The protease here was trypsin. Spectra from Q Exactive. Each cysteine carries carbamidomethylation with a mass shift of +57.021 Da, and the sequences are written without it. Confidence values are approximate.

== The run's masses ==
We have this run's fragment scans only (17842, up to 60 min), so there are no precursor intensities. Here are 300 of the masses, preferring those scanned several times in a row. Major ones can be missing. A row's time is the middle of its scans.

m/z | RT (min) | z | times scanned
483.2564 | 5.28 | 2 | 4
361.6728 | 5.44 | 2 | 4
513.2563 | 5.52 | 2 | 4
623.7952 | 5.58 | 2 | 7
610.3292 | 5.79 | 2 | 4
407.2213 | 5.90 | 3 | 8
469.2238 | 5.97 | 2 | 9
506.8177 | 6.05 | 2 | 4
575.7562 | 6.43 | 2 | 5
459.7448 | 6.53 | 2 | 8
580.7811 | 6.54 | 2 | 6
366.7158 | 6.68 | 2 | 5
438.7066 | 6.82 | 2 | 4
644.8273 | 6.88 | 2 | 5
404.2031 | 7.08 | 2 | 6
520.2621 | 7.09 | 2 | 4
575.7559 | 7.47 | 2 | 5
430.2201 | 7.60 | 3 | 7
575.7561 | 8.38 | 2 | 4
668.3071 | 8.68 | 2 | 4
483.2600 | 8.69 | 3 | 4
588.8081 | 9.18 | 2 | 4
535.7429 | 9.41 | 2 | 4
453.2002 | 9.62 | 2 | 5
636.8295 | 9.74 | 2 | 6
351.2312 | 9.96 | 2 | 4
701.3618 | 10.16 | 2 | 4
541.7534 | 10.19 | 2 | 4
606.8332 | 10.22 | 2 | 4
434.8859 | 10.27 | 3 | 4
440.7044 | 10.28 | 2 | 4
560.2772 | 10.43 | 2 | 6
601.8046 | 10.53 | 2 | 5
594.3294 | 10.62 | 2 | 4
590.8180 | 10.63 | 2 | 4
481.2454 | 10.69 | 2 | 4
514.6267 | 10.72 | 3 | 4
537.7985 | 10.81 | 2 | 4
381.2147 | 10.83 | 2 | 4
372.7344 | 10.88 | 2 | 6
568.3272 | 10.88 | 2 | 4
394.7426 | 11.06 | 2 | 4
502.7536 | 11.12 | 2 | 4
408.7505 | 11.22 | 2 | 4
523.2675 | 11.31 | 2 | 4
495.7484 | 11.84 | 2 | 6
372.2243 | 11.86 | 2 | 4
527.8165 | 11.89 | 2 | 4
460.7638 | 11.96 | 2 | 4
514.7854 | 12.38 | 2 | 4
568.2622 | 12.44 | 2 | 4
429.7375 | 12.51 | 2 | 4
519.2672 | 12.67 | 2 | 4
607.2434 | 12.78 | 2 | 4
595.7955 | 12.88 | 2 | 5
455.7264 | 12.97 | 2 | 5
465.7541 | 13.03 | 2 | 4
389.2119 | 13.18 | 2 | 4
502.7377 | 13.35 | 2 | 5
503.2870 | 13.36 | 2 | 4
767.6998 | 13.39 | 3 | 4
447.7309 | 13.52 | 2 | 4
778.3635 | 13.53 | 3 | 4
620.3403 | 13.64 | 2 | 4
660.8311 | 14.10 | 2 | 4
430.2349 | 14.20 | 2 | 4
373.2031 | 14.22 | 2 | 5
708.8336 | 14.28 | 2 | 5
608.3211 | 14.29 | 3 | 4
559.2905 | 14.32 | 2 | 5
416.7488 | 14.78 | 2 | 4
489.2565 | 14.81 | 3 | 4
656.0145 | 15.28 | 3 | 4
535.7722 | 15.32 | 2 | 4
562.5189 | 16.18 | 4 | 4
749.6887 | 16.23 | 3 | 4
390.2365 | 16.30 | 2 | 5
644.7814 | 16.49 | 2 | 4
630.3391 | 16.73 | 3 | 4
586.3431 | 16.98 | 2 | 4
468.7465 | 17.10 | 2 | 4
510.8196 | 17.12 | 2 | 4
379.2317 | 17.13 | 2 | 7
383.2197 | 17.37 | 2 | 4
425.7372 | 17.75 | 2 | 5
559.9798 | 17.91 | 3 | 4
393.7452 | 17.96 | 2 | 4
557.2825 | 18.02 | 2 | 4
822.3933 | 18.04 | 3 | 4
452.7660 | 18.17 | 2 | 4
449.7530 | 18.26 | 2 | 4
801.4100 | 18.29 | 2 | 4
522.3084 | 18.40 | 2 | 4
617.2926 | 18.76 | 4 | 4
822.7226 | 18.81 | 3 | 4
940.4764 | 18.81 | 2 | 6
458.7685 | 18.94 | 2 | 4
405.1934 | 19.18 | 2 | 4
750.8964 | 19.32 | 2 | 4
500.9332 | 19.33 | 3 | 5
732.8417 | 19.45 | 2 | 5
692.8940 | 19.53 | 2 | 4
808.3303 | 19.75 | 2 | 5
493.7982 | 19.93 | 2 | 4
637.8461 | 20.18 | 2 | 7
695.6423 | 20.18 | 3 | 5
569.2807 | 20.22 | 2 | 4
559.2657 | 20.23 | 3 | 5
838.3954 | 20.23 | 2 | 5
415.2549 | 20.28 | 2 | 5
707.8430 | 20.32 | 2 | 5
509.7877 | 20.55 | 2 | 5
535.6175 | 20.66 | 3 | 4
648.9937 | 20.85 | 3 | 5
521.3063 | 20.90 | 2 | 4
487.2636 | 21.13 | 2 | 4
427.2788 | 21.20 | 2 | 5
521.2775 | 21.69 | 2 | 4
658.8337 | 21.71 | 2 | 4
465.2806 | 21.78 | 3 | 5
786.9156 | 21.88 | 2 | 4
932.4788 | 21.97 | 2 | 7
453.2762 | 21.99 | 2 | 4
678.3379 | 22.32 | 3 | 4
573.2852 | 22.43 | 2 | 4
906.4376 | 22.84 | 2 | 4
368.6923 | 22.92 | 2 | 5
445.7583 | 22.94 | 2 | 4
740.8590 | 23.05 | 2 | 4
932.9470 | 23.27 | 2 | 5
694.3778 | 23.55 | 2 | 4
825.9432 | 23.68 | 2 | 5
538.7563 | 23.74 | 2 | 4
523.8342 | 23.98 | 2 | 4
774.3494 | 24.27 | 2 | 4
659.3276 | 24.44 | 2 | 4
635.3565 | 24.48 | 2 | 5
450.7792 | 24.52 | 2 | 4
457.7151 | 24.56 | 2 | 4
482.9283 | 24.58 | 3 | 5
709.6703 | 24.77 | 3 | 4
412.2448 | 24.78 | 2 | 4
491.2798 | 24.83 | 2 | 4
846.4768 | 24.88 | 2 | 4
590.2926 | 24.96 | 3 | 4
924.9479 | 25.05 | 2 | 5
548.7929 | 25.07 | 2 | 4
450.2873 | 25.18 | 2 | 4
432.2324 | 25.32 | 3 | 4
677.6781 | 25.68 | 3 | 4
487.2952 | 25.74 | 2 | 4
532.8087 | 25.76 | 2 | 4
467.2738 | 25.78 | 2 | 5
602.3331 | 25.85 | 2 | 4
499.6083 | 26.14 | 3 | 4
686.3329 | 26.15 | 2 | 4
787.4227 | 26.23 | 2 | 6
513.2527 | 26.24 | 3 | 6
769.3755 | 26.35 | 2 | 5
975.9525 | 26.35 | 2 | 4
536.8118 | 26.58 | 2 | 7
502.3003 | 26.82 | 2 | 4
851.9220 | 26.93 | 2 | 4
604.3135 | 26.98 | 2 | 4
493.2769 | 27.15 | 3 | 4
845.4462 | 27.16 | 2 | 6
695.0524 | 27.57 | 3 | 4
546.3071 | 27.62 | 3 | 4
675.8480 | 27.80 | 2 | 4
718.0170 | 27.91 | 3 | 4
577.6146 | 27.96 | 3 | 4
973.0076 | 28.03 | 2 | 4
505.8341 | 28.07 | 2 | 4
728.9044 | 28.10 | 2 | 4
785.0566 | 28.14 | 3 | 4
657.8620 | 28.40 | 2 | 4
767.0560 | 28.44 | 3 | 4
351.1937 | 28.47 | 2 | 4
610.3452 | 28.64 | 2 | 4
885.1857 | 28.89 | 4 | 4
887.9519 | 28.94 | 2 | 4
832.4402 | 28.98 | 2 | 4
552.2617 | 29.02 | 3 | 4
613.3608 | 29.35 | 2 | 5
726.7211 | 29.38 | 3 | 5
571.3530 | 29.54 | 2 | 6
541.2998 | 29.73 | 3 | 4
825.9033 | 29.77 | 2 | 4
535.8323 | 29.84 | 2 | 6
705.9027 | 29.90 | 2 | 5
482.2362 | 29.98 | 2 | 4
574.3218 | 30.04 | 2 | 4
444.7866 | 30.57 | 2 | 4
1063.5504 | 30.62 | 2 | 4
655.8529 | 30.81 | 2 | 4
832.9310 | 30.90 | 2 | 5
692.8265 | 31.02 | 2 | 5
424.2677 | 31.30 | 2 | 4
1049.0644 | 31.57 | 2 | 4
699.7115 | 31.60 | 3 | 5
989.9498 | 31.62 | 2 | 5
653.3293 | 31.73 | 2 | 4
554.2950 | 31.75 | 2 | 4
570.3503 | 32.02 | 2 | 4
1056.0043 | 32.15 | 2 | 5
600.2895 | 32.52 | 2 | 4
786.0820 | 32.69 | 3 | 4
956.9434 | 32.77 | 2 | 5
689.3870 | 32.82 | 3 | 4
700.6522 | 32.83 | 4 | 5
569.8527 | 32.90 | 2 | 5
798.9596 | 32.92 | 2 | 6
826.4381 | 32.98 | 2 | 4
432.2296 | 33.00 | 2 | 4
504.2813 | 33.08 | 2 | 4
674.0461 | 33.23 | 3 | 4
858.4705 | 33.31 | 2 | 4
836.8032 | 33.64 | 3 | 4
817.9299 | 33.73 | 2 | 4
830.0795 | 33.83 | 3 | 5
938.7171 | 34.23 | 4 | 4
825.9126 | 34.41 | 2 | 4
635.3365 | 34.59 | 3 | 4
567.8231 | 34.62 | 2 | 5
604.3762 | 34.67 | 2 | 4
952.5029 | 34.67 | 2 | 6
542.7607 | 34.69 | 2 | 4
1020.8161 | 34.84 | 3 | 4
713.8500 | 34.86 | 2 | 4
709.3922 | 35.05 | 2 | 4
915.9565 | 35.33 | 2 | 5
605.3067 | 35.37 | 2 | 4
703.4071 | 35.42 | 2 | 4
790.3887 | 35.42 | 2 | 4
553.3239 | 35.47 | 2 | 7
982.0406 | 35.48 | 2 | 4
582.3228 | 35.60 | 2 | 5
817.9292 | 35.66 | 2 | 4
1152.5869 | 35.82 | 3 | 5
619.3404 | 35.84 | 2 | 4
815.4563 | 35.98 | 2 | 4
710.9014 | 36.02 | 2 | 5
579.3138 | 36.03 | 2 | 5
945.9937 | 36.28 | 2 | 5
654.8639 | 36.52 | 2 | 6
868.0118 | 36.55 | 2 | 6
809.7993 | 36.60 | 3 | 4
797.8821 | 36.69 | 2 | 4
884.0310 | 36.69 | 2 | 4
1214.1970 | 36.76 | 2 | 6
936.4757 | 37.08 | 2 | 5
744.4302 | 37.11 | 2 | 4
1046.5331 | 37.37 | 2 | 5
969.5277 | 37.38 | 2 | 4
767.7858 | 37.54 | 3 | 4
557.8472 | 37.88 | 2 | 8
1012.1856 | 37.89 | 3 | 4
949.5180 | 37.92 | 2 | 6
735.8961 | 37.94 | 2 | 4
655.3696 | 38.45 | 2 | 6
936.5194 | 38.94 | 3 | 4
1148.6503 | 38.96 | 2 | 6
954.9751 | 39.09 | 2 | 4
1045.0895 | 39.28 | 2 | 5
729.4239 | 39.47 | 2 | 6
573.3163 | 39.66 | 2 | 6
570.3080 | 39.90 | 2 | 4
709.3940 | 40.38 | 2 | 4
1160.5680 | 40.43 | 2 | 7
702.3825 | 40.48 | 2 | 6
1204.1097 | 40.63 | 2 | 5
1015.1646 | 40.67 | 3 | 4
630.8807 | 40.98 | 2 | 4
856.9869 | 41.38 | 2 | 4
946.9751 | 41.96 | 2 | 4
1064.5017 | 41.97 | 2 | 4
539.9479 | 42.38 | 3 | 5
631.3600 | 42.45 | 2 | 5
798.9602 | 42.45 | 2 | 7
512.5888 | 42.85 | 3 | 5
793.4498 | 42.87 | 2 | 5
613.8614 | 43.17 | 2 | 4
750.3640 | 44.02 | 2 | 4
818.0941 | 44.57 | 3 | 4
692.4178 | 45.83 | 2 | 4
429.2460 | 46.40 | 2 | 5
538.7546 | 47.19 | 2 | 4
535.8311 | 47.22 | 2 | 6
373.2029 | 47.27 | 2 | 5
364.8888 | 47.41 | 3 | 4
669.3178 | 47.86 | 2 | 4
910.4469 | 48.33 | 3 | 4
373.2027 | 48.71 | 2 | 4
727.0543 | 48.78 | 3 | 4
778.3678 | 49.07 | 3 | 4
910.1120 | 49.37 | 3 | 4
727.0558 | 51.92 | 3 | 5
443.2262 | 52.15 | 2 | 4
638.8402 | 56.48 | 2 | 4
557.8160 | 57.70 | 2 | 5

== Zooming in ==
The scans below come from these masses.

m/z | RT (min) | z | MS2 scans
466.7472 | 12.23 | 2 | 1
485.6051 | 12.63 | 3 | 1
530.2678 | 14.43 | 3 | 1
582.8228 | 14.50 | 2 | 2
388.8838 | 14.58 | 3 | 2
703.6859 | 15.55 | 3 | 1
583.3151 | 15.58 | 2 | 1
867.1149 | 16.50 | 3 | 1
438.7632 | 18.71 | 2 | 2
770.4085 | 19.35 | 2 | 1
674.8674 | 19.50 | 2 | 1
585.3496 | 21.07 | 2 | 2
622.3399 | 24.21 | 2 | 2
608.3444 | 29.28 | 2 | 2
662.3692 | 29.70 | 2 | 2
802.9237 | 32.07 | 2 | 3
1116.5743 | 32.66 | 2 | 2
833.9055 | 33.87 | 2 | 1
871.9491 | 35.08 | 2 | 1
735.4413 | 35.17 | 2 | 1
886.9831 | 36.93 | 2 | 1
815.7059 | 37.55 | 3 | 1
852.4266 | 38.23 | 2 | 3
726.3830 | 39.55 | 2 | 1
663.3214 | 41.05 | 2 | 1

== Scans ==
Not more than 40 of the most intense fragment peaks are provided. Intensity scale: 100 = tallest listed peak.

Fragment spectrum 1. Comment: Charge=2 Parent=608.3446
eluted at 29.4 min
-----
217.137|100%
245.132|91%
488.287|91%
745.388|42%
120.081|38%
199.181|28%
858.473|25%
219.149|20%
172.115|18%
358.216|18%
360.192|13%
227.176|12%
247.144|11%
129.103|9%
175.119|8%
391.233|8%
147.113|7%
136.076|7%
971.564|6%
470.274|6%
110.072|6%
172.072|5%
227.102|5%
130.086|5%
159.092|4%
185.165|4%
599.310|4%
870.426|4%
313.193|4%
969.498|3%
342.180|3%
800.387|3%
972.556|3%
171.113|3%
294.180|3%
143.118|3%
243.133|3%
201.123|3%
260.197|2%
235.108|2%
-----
Candidate: MLLIGAEPPFK (confidence 99%)
Identified fragments: 120.081 [Imm-F]; 129.103 [y1-H2O]; 130.086 [y1-NH3]; 143.118 [int(IG-CO)]; 147.113 [y1]; 171.113 [int(IG)]; 199.181 [int(LL-CO)]; 217.137 [a2]; 227.102 [int(EP)]; 227.176 [int(LL)]; 245.132 [b2]; 294.180 [y2]; 342.180 [int(PPF)]; 358.216 [b3]; 391.233 [y3]; 470.274 [y4-H2O]; 488.287 [y4]; 745.388 [y7]; 858.473 [y8]; 971.564 [y9]

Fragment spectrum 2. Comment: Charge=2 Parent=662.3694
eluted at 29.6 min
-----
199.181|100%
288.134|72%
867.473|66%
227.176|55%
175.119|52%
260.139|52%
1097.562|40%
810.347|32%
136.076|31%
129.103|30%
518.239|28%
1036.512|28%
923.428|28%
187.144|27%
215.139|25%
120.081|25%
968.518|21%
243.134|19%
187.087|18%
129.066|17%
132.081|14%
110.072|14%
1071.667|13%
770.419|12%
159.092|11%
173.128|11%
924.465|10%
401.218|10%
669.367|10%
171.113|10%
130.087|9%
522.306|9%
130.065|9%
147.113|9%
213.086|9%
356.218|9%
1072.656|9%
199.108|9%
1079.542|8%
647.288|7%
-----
Candidate: LLETPTFAYLR (confidence 99%)
Identified fragments: 120.081 [Imm-F]; 136.076 [Imm-Y]; 171.113 [int(TP-CO)]; 175.119 [y1]; 199.108 [int(TP)]; 199.181 [a2]; 215.139 [int(LE-CO)]; 227.176 [b2]; 243.134 [int(LE)]; 356.218 [b3]; 522.306 [y4]; 669.367 [y5]; 770.419 [y6]; 867.473 [y7]; 968.518 [y8]; 1097.562 [y9]

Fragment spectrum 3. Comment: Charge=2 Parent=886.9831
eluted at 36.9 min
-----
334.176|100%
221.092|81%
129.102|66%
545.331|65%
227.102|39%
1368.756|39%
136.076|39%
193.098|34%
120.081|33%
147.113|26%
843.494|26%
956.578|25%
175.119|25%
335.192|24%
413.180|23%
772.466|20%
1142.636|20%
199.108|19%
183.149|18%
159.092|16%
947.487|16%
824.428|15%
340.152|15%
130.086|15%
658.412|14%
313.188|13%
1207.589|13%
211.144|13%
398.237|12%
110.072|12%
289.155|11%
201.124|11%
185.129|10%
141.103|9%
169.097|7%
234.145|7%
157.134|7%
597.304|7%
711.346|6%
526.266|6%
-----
Candidate: GYLAPEWLANLPITSK (confidence 99%)
Identified fragments: 129.102 [y1-H2O]; 130.086 [y1-NH3]; 136.076 [Imm-Y]; 141.103 [int(AP-CO)]; 147.113 [y1]; 157.134 [int(LA-CO)]; 159.092 [Imm-W]; 169.097 [int(AP)]; 183.149 [int(LP-CO)]; 185.129 [int(LA)]; 193.098 [a2]; 199.108 [int(PE-CO)]; 211.144 [int(LP)]; 221.092 [b2]; 227.102 [int(PE)]; 234.145 [y2]; 334.176 [b3]; 335.192 [y3]; 413.180 [int(PEW)]; 526.266 [int(PEWL)]; 545.331 [y5]; 597.304 [int(PEWLA)]; 658.412 [y6]; 711.346 [int(PEWLAN)]; 772.466 [y7]; 843.494 [y8]; 956.578 [y9]; 1368.756 [y12]

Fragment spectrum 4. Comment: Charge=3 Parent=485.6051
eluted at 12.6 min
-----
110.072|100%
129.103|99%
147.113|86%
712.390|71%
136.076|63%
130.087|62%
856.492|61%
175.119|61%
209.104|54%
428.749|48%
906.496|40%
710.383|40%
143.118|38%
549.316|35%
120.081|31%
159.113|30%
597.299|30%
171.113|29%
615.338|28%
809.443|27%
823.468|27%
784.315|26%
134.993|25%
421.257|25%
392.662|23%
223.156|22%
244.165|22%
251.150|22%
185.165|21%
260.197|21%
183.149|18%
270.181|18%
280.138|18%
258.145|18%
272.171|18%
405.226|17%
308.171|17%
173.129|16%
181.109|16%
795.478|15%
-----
Candidate: GLVAHAPPPGHFVR (confidence 99%)
Identified fragments: 110.072 [Imm-H]; 120.081 [Imm-F]; 143.118 [a2]; 171.113 [b2]; 175.119 [y1]; 270.181 [b3]; 280.138 [int(AHA)]; 308.171 [y5²⁺]; 405.226 [y7²⁺]; 421.257 [y3]; 549.316 [b6]; 615.338 [y5]; 712.390 [y6]; 809.443 [y7]; 906.496 [y8]

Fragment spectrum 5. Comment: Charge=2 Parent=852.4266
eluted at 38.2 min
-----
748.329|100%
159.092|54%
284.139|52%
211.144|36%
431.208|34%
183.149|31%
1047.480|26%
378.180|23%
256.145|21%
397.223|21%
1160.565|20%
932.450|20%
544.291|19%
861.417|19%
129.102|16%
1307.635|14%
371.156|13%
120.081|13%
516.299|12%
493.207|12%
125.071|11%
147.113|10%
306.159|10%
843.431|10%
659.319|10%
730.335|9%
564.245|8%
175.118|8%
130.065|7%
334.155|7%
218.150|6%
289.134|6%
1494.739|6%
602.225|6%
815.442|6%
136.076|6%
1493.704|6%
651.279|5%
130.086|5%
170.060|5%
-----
Candidate: LPWFLDALPSADCAK (confidence 99%)
Identified fragments: 120.081 [Imm-F]; 129.102 [y1-H2O]; 130.086 [y1-NH3]; 147.113 [y1]; 159.092 [Imm-W]; 183.149 [a2]; 211.144 [b2]; 218.150 [y2]; 256.145 [int(PW-CO)]; 284.139 [int(PW)]; 306.159 [int(WF-CO)]; 334.155 [int(WF)]; 371.156 [int(PSAD)]; 378.180 [y3]; 397.223 [b3]; 431.208 [y8²⁺]; 493.207 [y4]; 516.299 [a4]; 544.291 [b4]; 564.245 [y5]; 602.225 [int(PSADCA)]; 651.279 [y6]; 659.319 [int(PWFLD)]; 748.329 [y7]; 815.442 [a7]; 843.431 [b7]; 861.417 [y8]; 932.450 [y9]; 1047.480 [y10]; 1160.565 [y11]; 1307.635 [y12]; 1493.704 [y13]

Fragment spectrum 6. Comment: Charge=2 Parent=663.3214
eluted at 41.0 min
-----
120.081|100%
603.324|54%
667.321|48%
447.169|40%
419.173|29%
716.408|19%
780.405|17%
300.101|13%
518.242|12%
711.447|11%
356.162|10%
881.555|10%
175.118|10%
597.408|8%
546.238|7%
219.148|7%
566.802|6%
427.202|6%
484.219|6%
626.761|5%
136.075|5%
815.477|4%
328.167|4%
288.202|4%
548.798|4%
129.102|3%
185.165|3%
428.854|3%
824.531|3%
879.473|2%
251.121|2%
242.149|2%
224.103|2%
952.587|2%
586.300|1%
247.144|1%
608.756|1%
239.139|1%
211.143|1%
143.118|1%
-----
Candidate: [Gln->pyro-Glu]-QGMFVIPFM[Oxidation]TR (confidence 45%)
Identified fragments: 120.081 [Imm-F]; 175.118 [y1]; 211.143 [int(IP)]; 219.148 [int(FV-CO)]; 247.144 [int(FV)]; 300.101 [b3]; 419.173 [a4]; 447.169 [b4]; 518.242 [a5]; 546.238 [b5]; 603.324 [y5-CH4SO]; 667.321 [y5]; 716.408 [y6-CH4SO]; 780.405 [y6]; 815.477 [y7-CH4SO]; 879.473 [y7]

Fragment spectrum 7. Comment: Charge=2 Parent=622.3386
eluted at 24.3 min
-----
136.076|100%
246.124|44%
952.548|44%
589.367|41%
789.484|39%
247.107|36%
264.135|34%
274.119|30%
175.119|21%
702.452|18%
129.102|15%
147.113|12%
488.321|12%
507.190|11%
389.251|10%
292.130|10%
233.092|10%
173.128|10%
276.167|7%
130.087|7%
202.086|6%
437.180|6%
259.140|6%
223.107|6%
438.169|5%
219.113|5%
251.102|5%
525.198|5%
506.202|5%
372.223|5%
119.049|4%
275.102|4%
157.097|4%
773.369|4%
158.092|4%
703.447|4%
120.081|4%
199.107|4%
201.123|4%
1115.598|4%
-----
Candidate: QYYSITVLTR (confidence 99%)
Identified fragments: 136.076 [Imm-Y]; 158.092 [y1-NH3]; 173.128 [int(SI-CO)]; 175.119 [y1]; 201.123 [int(SI)]; 223.107 [int(YS-CO)]; 233.092 [int(YS-H2O)]; 251.102 [int(YS)]; 259.140 [y2-NH3]; 264.135 [a2]; 274.119 [b2-H2O]; 275.102 [b2-NH3]; 276.167 [y2]; 292.130 [b2]; 372.223 [y3-NH3]; 389.251 [y3]; 437.180 [b3-H2O]; 438.169 [b3-NH3]; 488.321 [y4]; 525.198 [b4-NH3]; 589.367 [y5]; 702.452 [y6]; 789.484 [y7]; 952.548 [y8]

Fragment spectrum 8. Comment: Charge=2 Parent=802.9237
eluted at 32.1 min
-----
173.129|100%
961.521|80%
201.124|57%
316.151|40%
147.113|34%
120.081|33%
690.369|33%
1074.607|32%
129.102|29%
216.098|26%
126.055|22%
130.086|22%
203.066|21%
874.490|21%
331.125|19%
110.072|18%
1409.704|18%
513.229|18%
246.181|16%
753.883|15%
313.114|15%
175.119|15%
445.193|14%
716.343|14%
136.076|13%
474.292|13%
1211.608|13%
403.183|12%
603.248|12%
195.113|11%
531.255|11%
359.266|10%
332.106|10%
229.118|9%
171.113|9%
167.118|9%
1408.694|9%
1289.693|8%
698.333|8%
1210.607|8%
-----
Candidate: no reliable match

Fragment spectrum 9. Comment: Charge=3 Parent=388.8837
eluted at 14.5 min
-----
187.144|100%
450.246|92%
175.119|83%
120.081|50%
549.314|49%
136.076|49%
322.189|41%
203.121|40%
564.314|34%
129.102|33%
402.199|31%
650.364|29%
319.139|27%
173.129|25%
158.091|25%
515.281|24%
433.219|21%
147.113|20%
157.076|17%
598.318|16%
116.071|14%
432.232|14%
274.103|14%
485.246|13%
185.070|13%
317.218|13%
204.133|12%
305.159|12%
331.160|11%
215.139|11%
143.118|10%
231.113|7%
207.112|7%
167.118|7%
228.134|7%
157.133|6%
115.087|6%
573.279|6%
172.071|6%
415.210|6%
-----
Candidate: KSDALTVQFR (confidence 99%)
Identified fragments: 120.081 [Imm-F]; 158.091 [y1-NH3]; 175.119 [y1]; 187.144 [int(LT-CO)]; 215.139 [int(LT)]; 228.134 [int(VQ)]; 274.103 [int(SDA)]; 305.159 [y2-NH3]; 322.189 [y2]; 331.160 [b3]; 402.199 [b4]; 432.232 [y3-H2O]; 433.219 [y3-NH3]; 450.246 [y3]; 515.281 [b5]; 549.314 [y4]; 598.318 [b6-H2O]; 650.364 [y5]

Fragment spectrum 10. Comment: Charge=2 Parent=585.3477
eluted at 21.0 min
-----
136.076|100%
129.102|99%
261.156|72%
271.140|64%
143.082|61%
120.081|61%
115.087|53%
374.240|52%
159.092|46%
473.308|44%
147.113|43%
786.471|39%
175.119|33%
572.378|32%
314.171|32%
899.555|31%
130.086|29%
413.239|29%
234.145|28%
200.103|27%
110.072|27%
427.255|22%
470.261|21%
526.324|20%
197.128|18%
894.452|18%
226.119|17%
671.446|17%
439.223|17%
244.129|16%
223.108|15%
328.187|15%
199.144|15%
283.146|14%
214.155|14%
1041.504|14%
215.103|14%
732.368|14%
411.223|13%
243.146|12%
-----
Candidate: AAQLDVVVINK (confidence 99%)
Identified fragments: 115.087 [a2]; 129.102 [y1-H2O]; 130.086 [y1-NH3]; 143.082 [b2]; 147.113 [y1]; 199.144 [int(VV)]; 200.103 [int(AQ)]; 215.103 [int(DV)]; 243.146 [a3]; 244.129 [y2-NH3]; 261.156 [y2]; 271.140 [b3]; 314.171 [int(DVV)]; 328.187 [int(LDV)]; 374.240 [y3]; 413.239 [int(DVVV)]; 427.255 [int(LDVV)]; 473.308 [y4]; 572.378 [y5]; 671.446 [y6]; 786.471 [y7]; 899.555 [y8]

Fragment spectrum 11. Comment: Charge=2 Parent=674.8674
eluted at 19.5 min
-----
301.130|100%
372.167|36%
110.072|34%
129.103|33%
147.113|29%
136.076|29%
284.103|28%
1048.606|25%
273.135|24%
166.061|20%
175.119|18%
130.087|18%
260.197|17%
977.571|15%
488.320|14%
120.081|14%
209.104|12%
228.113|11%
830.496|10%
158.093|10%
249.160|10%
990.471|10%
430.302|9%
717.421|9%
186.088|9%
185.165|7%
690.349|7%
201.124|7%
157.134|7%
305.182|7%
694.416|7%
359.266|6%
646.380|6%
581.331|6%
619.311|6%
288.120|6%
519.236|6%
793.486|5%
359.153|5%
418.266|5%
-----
Candidate: YHAFLASEAVIK (confidence 99%)
Identified fragments: 110.072 [Imm-H]; 120.081 [Imm-F]; 129.103 [y1-H2O]; 130.087 [y1-NH3]; 136.076 [Imm-Y]; 147.113 [y1]; 209.104 [int(HA)]; 260.197 [y2]; 273.135 [a2]; 288.120 [int(ASE)]; 301.130 [b2]; 359.266 [y3]; 372.167 [b3]; 430.302 [y4]; 519.236 [b4]; 646.380 [y6]; 717.421 [y7]; 830.496 [y8]; 977.571 [y9]; 990.471 [b9]; 1048.606 [y10]
Another precursor seems to contribute: NANQEVLYLSAK/2 at m/z 675.36, with 186.088 [b2]; 305.182 [y3]; 418.266 [y4]; 581.331 [y5]; 694.416 [y6]; 793.486 [y7]

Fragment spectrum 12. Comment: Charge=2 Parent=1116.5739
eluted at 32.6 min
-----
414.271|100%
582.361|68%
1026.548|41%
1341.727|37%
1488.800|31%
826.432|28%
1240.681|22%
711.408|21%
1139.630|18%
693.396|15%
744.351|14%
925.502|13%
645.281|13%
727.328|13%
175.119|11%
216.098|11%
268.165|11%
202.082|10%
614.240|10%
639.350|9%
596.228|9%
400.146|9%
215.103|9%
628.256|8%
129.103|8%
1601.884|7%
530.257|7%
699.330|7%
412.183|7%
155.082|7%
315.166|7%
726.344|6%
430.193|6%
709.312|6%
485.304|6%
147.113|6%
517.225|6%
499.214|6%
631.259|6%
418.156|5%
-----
Candidate: VDTNSNLFTTITVDEPAPGLK (confidence 99%)
Identified fragments: 129.103 [y1-H2O]; 147.113 [y1]; 155.082 [int(PG)]; 202.082 [int(NS)]; 215.103 [b2]; 216.098 [int(TN)]; 268.165 [int(PGL)]; 315.166 [int(SNL)]; 412.183 [b4-H2O]; 414.271 [y4]; 418.156 [int(DTNS)]; 430.193 [b4]; 485.304 [y5]; 499.214 [b5-H2O]; 517.225 [b5]; 582.361 [y6]; 614.240 [b6-NH3]; 693.396 [y7-H2O]; 711.408 [y7]; 726.344 [b7-H2O]; 727.328 [b7-NH3]; 744.351 [b7]; 826.432 [y8]; 925.502 [y9]; 1026.548 [y10]; 1139.630 [y11]; 1240.681 [y12]; 1341.727 [y13]; 1488.800 [y14]; 1601.884 [y15]

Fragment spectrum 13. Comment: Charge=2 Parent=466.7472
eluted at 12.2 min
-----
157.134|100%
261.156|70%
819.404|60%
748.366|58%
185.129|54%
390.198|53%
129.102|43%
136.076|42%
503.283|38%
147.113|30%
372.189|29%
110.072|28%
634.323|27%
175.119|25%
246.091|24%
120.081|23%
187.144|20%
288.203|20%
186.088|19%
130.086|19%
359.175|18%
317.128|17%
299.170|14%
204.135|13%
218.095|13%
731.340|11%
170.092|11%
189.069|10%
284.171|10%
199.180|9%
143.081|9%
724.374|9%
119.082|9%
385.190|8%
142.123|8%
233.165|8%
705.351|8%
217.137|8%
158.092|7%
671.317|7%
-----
Candidate: IANMIEGGK (confidence 99%)
Identified fragments: 129.102 [y1-H2O]; 130.086 [y1-NH3]; 147.113 [y1]; 157.134 [a2]; 158.092 [int(AN-CO)]; 185.129 [b2]; 186.088 [int(AN)]; 204.135 [y2]; 218.095 [int(NM-CO)]; 246.091 [int(NM)]; 261.156 [y3]; 299.170 [b3]; 317.128 [int(ANM)]; 359.175 [int(NMI)]; 372.189 [y4-H2O]; 390.198 [y4]; 503.283 [y5]; 634.323 [y6]; 731.340 [y7-NH3]; 748.366 [y7]; 819.404 [y8]

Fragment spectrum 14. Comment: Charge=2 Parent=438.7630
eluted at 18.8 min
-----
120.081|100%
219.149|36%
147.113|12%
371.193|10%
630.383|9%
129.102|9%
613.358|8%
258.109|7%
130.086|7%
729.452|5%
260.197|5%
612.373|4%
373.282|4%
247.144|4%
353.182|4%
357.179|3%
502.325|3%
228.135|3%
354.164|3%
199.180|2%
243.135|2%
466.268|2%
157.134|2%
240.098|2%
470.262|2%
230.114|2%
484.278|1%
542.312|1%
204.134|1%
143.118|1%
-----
Candidate: FVQELIK (confidence 99%)
Identified fragments: 120.081 [Imm-F]; 129.102 [y1-H2O]; 130.086 [y1-NH3]; 147.113 [y1]; 219.149 [a2]; 228.135 [int(VQ)]; 230.114 [int(QE-CO)]; 240.098 [int(QE-H2O)]; 243.135 [int(EL)]; 247.144 [b2]; 258.109 [int(QE)]; 260.197 [y2]; 353.182 [int(QEL-H2O)]; 357.179 [int(VQE)]; 371.193 [int(QEL)]; 373.282 [y3]; 470.262 [int(VQEL)]; 484.278 [int(QELI)]; 502.325 [y4]; 612.373 [y5-H2O]; 613.358 [y5-NH3]; 630.383 [y5]; 729.452 [y6]

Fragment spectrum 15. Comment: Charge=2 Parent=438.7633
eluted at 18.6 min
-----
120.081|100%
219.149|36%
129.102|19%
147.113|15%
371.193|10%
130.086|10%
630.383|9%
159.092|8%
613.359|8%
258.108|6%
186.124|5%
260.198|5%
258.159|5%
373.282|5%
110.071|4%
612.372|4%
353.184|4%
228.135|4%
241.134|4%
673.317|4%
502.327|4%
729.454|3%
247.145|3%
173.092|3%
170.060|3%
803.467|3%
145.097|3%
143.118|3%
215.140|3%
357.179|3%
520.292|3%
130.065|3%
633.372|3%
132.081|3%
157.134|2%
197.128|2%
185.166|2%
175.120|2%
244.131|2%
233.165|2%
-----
Same precursor as scan 14 and at about the same time. Shared peaks include scan 14's b2, y1, y2, y3, y4, y5 and y6.
Candidate: FVQELIK (confidence 99%)
Identified fragments: 120.081 [Imm-F]; 129.102 [y1-H2O]; 130.086 [y1-NH3]; 147.113 [y1]; 219.149 [a2]; 228.135 [int(VQ)]; 247.145 [b2]; 258.108 [int(QE)]; 260.198 [y2]; 353.184 [int(QEL-H2O)]; 357.179 [int(VQE)]; 371.193 [int(QEL)]; 373.282 [y3]; 502.327 [y4]; 612.372 [y5-H2O]; 613.359 [y5-NH3]; 630.383 [y5]; 729.454 [y6]

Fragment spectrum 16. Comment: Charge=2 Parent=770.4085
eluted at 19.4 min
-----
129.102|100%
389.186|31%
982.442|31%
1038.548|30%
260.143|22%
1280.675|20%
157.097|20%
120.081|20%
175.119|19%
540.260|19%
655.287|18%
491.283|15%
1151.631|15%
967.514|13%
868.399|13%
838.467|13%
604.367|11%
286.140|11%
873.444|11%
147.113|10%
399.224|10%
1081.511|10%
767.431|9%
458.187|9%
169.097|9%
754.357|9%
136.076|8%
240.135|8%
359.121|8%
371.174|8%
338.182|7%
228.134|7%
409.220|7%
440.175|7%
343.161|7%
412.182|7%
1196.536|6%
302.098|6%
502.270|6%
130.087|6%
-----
Candidate: MKEIAEAYLGSTVK (confidence 99%)
Identified fragments: 129.102 [y1-H2O]; 130.087 [y1-NH3]; 136.076 [Imm-Y]; 147.113 [y1]; 260.143 [b2]; 371.174 [b3-H2O]; 389.186 [b3]; 491.283 [y5]; 502.270 [b4]; 604.367 [y6]; 767.431 [y7]; 838.467 [y8]; 967.514 [y9]; 1038.548 [y10]; 1151.631 [y11]; 1280.675 [y12]

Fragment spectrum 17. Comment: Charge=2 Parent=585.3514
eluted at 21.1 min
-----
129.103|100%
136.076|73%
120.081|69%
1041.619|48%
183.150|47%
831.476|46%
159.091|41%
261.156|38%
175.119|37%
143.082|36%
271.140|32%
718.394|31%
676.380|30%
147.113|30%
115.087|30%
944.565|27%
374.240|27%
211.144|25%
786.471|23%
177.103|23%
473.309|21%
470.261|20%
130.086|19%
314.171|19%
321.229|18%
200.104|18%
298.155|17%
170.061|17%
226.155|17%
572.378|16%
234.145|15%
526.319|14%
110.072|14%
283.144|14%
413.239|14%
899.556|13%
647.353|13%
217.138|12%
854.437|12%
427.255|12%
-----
The same precursor as scan 10 and at about the same time. Shared peaks include scan 10's b3, y1, y2, y3, y4, y5, y7 and y8.
Candidate: AAQLDVVVINK (confidence 90%)
Identified fragments: 115.087 [a2]; 129.103 [y1-H2O]; 130.086 [y1-NH3]; 143.082 [b2]; 147.113 [y1]; 261.156 [y2]; 271.140 [b3]; 314.171 [int(DVV)]; 374.240 [y3]; 413.239 [int(DVVV)]; 427.255 [int(LDVV)]; 473.309 [y4]; 572.378 [y5]; 786.471 [y7]; 899.556 [y8]

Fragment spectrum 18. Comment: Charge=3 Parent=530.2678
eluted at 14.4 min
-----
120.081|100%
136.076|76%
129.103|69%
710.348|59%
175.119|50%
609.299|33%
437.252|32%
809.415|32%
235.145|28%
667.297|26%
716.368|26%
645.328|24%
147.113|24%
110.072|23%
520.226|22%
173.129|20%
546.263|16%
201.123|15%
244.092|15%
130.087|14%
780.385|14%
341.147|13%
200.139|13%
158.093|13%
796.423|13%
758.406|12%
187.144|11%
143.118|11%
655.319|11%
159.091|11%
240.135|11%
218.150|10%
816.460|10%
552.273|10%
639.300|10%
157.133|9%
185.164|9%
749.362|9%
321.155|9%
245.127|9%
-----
Candidate: SGHTHFLVTGDVYR (confidence 99%)
Identified fragments: 110.072 [Imm-H]; 120.081 [Imm-F]; 136.076 [Imm-Y]; 158.093 [y1-NH3]; 173.129 [int(VT-CO)]; 175.119 [y1]; 201.123 [int(VT)]; 321.155 [y2-NH3]; 437.252 [y3]; 520.226 [b5]; 552.273 [y4]; 609.299 [y5]; 639.300 [a6]; 645.328 [y11-H2O²⁺]; 667.297 [b6]; 710.348 [y6]; 780.385 [b7]; 809.415 [y7]

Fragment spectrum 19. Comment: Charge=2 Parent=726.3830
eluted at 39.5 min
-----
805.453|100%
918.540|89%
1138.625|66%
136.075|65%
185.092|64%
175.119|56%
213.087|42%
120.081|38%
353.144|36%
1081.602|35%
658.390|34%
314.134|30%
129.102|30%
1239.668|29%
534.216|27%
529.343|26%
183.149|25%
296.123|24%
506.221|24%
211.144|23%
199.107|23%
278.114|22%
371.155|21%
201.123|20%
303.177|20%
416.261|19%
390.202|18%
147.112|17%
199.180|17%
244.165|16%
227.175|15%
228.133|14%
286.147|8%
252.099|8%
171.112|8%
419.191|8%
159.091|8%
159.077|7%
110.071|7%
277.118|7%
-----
Candidate: DPTGYIFELIQR (confidence 99%)
Identified fragments: 120.081 [Imm-F]; 136.075 [Imm-Y]; 159.077 [int(TG)]; 171.112 [int(PT-CO)]; 175.119 [y1]; 185.092 [a2]; 199.107 [int(PT)]; 199.180 [int(LI-CO)]; 213.087 [b2]; 227.175 [int(LI)]; 277.118 [int(FE)]; 286.147 [y2-NH3]; 296.123 [b3-H2O]; 303.177 [y2]; 314.134 [b3]; 353.144 [b4-H2O]; 371.155 [b4]; 390.202 [int(IFE)]; 416.261 [y3]; 419.191 [int(PTGY)]; 506.221 [a5]; 529.343 [y4]; 534.216 [b5]; 658.390 [y5]; 805.453 [y6]; 918.540 [y7]; 1081.602 [y8]; 1138.625 [y9]; 1239.668 [y10]

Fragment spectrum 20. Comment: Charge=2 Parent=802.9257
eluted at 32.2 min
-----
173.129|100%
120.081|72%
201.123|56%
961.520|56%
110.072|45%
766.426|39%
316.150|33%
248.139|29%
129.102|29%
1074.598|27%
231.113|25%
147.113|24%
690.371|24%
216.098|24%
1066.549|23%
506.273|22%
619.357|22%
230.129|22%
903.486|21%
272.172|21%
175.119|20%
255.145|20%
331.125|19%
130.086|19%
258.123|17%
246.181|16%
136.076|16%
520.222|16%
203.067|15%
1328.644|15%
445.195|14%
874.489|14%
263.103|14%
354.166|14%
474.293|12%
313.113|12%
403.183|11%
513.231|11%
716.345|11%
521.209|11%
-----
Candidate: no reliable match

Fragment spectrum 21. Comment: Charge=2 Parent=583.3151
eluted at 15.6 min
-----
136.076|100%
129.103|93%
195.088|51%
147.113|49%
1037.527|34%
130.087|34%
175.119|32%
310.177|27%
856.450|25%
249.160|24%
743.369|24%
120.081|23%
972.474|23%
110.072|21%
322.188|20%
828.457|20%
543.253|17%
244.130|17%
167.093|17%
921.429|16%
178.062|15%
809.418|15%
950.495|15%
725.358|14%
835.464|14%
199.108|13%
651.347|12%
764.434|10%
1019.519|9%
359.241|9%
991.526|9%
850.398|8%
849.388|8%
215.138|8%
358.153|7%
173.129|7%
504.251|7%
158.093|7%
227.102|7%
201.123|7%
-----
Relative to scan 9, the neutral mass is about 0.99 Da heavier. The peaks in common include that scan's y1 and y2. Shifted by that mass: scan 9's y5 to 651.347.
Candidate: KSDALTVQ[Deamidated]FR (confidence 98%)
Identified fragments: 120.081 [Imm-F]; 158.093 [y1-NH3]; 175.119 [y1]; 199.108 [b2-NH3]; 322.188 [y2]; 651.347 [y5]; 764.434 [y6]; 835.464 [y7]; 950.495 [y8]; 1019.519 [y9-H2O]; 1037.527 [y9]

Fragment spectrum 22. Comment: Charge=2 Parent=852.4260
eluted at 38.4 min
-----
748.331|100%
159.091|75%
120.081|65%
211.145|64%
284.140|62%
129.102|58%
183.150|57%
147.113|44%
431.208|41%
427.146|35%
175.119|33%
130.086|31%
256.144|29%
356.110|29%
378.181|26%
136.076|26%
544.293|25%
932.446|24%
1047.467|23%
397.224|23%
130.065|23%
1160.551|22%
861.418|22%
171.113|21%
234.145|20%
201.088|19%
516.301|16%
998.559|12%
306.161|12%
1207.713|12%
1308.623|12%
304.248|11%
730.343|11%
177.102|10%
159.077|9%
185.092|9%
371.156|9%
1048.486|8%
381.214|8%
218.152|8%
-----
The same precursor as scan 5 and at about the same time. Shared peaks include that scan's y2, y3, y7, y8, y8²⁺, y9, y10 and y11.
Candidate: LPWFLDALPSADCAK (confidence 99%)
Identified fragments: 120.081 [Imm-F]; 129.102 [y1-H2O]; 130.086 [y1-NH3]; 147.113 [y1]; 159.077 [int(SA)]; 159.091 [Imm-W]; 183.150 [a2]; 185.092 [int(PS)]; 211.145 [b2]; 218.152 [y2]; 256.144 [int(PW-CO)]; 284.140 [int(PW)]; 371.156 [int(PSAD)]; 378.181 [y3]; 397.224 [b3]; 431.208 [y8²⁺]; 516.301 [a4]; 544.293 [b4]; 748.331 [y7]; 861.418 [y8]; 932.446 [y9]; 1047.467 [y10]; 1160.551 [y11]

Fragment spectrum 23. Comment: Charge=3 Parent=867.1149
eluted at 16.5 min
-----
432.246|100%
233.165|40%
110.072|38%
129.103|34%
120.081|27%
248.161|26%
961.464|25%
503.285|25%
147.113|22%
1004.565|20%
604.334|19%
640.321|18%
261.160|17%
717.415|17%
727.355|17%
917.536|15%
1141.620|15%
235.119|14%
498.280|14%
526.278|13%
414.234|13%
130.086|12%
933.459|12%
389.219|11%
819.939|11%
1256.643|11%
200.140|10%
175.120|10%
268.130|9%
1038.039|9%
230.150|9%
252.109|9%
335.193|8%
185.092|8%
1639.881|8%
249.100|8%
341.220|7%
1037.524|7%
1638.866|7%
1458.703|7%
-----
Candidate: FLQHNSPHPTIADHSSILTAP[Oxidation]ATK (confidence 65%)
Identified fragments: 110.072 [Imm-H]; 120.081 [Imm-F]; 129.103 [y1-H2O]; 130.086 [y1-NH3]; 147.113 [y1]; 185.092 [int(SP)]; 230.150 [y2-H2O]; 233.165 [a2]; 235.119 [int(PH)]; 248.161 [y2]; 252.109 [int(HN)]; 261.160 [b2]; 389.219 [b3]; 414.234 [y4-H2O]; 432.246 [y4]; 498.280 [a4]; 503.285 [y5]; 526.278 [b4]; 604.334 [y6]; 640.321 [b5]; 717.415 [y7]; 727.355 [b6]; 819.939 [y16²⁺]; 917.536 [y9]; 933.459 [b17-NH3²⁺]; 961.464 [b8]; 1004.565 [y10]; 1037.524 [y20²⁺]; 1141.620 [y11]; 1256.643 [y12]; 1458.703 [b13]; 1638.866 [y16]; 1639.881 [y16 isotope]

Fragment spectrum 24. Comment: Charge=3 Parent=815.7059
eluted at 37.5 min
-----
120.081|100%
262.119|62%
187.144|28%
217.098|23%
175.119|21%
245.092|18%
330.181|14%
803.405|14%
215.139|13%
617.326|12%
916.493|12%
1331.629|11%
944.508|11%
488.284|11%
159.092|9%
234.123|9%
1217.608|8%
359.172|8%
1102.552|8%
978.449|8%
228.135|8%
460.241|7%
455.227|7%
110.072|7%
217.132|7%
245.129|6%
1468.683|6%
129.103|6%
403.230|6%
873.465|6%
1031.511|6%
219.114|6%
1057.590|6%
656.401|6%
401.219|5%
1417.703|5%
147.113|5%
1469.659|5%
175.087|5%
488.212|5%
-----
Candidate: FNLDPFNEHNDADLWEALER (confidence 99%)
Identified fragments: 110.072 [Imm-H]; 120.081 [Imm-F]; 159.092 [Imm-W]; 175.119 [y1]; 217.132 [int(PF-CO)]; 228.135 [int(NL)]; 234.123 [a2]; 245.092 [b2-NH3]; 245.129 [int(PF)]; 262.119 [b2]; 359.172 [int(PFN)]; 488.212 [int(PFNE)]; 488.284 [y4]; 617.326 [y5]; 803.405 [y6]; 916.493 [y7]; 978.449 [y16²⁺]; 1031.511 [y8]; 1102.552 [y9]; 1331.629 [y11]; 1468.683 [y12]
Another precursor seems to contribute: TIAECLADELINAAK/2 at m/z 816.42, with 147.113 [y1]; 215.139 [b2]; 403.230 [y4]; 873.465 [y8]; 944.508 [y9]; 1057.590 [y10]; 1417.703 [y13]

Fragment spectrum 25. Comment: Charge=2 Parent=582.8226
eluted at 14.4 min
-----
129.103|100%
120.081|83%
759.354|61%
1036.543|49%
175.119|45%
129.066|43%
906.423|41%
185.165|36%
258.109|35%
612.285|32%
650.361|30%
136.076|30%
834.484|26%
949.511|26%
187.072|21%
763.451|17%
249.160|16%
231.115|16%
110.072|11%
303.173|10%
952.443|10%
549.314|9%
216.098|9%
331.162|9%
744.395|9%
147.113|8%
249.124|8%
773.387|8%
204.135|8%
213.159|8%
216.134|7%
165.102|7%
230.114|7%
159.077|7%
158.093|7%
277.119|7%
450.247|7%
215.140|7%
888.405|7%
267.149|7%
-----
The same neutral mass as scan 9, in a different charge state and at about the same time. Shared peaks include that scan's b3, y1, y3, y4 and y5.
Candidate: KSDALTVQFR (confidence 99%)
Identified fragments: 120.081 [Imm-F]; 158.093 [y1-NH3]; 175.119 [y1]; 216.134 [b2]; 331.162 [b3]; 450.247 [y3]; 549.314 [y4]; 650.361 [y5]; 763.451 [y6]; 834.484 [y7]; 949.511 [y8]; 1036.543 [y9]

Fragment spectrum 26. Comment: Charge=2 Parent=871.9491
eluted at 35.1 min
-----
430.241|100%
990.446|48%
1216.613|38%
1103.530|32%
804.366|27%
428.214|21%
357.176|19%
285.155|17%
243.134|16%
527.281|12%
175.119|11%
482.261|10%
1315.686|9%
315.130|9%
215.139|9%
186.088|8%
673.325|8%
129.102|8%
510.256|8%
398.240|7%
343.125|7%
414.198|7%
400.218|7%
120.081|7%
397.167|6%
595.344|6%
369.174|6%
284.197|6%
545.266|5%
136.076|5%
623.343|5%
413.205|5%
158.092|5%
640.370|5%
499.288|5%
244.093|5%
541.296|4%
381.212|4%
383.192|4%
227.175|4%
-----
Candidate: no confident match

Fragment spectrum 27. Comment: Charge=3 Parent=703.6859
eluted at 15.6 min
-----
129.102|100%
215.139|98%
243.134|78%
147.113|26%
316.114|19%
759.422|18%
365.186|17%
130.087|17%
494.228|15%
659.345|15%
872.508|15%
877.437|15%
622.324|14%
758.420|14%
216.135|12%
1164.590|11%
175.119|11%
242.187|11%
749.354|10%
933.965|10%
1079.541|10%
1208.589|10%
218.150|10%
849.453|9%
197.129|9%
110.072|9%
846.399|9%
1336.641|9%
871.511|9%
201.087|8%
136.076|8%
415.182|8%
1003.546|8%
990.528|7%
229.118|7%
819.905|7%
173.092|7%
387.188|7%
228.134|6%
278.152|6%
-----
Candidate: LELDSSKQETENLKESMK (confidence 99%)
Identified fragments: 129.102 [y1-H2O]; 130.087 [y1-NH3]; 147.113 [y1]; 215.139 [a2]; 216.135 [int(SK)]; 228.134 [int(NL)]; 229.118 [int(LD)]; 242.187 [int(LK)]; 243.134 [b2]; 278.152 [y2]; 365.186 [y3]; 494.228 [y4]; 622.324 [y5]; 819.905 [y14²⁺]; 849.453 [y7]; 933.965 [y16²⁺]; 1079.541 [y9]; 1208.589 [y10]; 1336.641 [y11]

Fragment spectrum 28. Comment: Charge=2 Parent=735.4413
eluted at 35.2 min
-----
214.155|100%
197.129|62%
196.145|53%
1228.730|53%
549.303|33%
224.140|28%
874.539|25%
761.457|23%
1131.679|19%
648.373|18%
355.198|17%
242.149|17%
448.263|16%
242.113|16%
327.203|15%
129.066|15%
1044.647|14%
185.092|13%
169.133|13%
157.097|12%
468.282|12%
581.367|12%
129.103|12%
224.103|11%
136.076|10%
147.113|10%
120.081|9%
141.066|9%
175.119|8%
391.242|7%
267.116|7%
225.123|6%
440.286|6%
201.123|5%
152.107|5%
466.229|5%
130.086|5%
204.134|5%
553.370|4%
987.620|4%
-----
Candidate: QLPSGLLLVTGPFK (confidence 99%)
Identified fragments: 120.081 [Imm-F]; 129.103 [y1-H2O]; 130.086 [y1-NH3]; 147.113 [y1]; 157.097 [int(PS-CO)]; 185.092 [int(PS)]; 201.123 [int(VT)]; 214.155 [a2]; 224.103 [int(PSG-H2O)]; 224.140 [b2-H2O]; 225.123 [b2-NH3]; 242.113 [int(PSG)]; 242.149 [b2]; 355.198 [int(LPSG)]; 466.229 [b5-NH3]; 468.282 [int(PSGLL)]; 549.303 [y5]; 581.367 [int(PSGLLL)]; 648.373 [y6]; 761.457 [y7]; 874.539 [y8]; 987.620 [y9]; 1044.647 [y10]; 1131.679 [y11]; 1228.730 [y12]

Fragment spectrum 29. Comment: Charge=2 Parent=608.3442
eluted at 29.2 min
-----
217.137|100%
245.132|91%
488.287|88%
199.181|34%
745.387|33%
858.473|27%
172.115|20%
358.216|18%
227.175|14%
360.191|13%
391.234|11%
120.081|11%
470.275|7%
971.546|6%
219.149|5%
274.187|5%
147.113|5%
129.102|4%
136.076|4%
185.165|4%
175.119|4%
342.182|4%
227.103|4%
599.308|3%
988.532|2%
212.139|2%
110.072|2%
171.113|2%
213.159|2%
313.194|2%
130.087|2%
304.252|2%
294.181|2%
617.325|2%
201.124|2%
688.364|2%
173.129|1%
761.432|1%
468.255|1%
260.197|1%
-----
Same precursor as scan 1 and at about the same time. Recurring here: scan 1's b2, b3, y1, y2, y3, y4, y7 and y8.
Candidate: MLLIGAEPPFK (confidence 99%)
Identified fragments: 120.081 [Imm-F]; 129.102 [y1-H2O]; 130.087 [y1-NH3]; 147.113 [y1]; 171.113 [int(IG)]; 199.181 [int(LL-CO)]; 217.137 [a2]; 227.103 [int(EP)]; 227.175 [int(LL)]; 245.132 [b2]; 294.181 [y2]; 342.182 [int(PPF)]; 358.216 [b3]; 391.234 [y3]; 470.275 [y4-H2O]; 488.287 [y4]; 617.325 [y5]; 688.364 [y6]; 745.387 [y7]; 858.473 [y8]

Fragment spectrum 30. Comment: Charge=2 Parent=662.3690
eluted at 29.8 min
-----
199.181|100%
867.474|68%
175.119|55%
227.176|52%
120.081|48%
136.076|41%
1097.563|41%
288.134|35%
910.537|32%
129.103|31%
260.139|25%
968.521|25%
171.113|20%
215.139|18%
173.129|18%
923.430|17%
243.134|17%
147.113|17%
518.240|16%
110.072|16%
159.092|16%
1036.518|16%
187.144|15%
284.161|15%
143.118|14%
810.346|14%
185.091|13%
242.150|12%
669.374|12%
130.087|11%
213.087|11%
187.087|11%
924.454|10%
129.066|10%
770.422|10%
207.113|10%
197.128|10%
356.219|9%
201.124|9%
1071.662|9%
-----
Same precursor as scan 2 and at about the same time. Shared peaks include that scan's b2, b3, y1, y5, y6, y7, y8 and y9.
Candidate: LLETPTFAYLR (confidence 99%)
Identified fragments: 120.081 [Imm-F]; 136.076 [Imm-Y]; 175.119 [y1]; 199.181 [a2]; 215.139 [int(LE-CO)]; 227.176 [b2]; 243.134 [int(LE)]; 356.219 [b3]; 669.374 [y5]; 770.422 [y6]; 867.474 [y7]; 968.521 [y8]; 1097.563 [y9]

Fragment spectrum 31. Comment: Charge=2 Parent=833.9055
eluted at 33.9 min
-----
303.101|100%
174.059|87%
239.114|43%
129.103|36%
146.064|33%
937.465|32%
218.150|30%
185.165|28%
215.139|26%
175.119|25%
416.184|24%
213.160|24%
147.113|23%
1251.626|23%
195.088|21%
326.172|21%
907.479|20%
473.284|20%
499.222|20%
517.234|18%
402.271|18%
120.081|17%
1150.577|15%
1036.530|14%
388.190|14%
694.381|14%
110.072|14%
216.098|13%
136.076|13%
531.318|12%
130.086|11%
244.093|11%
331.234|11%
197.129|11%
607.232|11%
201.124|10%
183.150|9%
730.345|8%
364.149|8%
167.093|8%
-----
Candidate: [Acetyl]-MEITNVNEYEAIAK (confidence 99%)
Identified fragments: 129.103 [y1-H2O]; 130.086 [y1-NH3]; 136.076 [Imm-Y]; 146.064 [a1]; 147.113 [y1]; 174.059 [b1]; 197.129 [int(IT-H2O)]; 201.124 [y2-NH3]; 215.139 [int(IT)]; 216.098 [int(TN)]; 218.150 [y2]; 244.093 [int(NE)]; 303.101 [b2]; 331.234 [y3]; 364.149 [int(YEA)]; 388.190 [a3]; 402.271 [y4]; 416.184 [b3]; 499.222 [b4-H2O]; 517.234 [b4]; 531.318 [y5]; 694.381 [y6]; 730.345 [b6]; 937.465 [y8]; 1036.530 [y9]; 1150.577 [y10]; 1251.626 [y11]

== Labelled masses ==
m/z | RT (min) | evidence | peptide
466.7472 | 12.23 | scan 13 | IANMIEGGK
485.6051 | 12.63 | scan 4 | GLVAHAPPPGHFVR
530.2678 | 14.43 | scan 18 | SGHTHFLVTGDVYR
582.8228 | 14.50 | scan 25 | KSDALTVQFR
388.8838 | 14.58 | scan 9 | KSDALTVQFR
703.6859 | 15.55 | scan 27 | LELDSSKQETENLKESMK
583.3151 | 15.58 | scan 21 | KSDALTVQ[Deamidated]FR
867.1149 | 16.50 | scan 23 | FLQHNSPHPTIADHSSILTAP[Oxidation]ATK (uncertain)
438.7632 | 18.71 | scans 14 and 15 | FVQELIK
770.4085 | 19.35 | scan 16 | MKEIAEAYLGSTVK
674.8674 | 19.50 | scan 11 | YHAFLASEAVIK
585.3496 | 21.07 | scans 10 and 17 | AAQLDVVVINK
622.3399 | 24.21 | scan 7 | QYYSITVLTR
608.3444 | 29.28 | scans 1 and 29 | MLLIGAEPPFK
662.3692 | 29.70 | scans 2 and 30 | LLETPTFAYLR
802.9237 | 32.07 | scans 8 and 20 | not assigned
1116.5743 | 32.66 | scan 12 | VDTNSNLFTTITVDEPAPGLK
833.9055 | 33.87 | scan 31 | [Acetyl]-MEITNVNEYEAIAK
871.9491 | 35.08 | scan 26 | not assigned
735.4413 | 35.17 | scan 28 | QLPSGLLLVTGPFK
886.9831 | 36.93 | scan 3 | GYLAPEWLANLPITSK
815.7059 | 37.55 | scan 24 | FNLDPFNEHNDADLWEALER
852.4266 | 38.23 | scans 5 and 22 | LPWFLDALPSADCAK
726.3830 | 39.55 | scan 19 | DPTGYIFELIQR
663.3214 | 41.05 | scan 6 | [Gln->pyro-Glu]-QGMFVIPFM[Oxidation]TR (only a guess)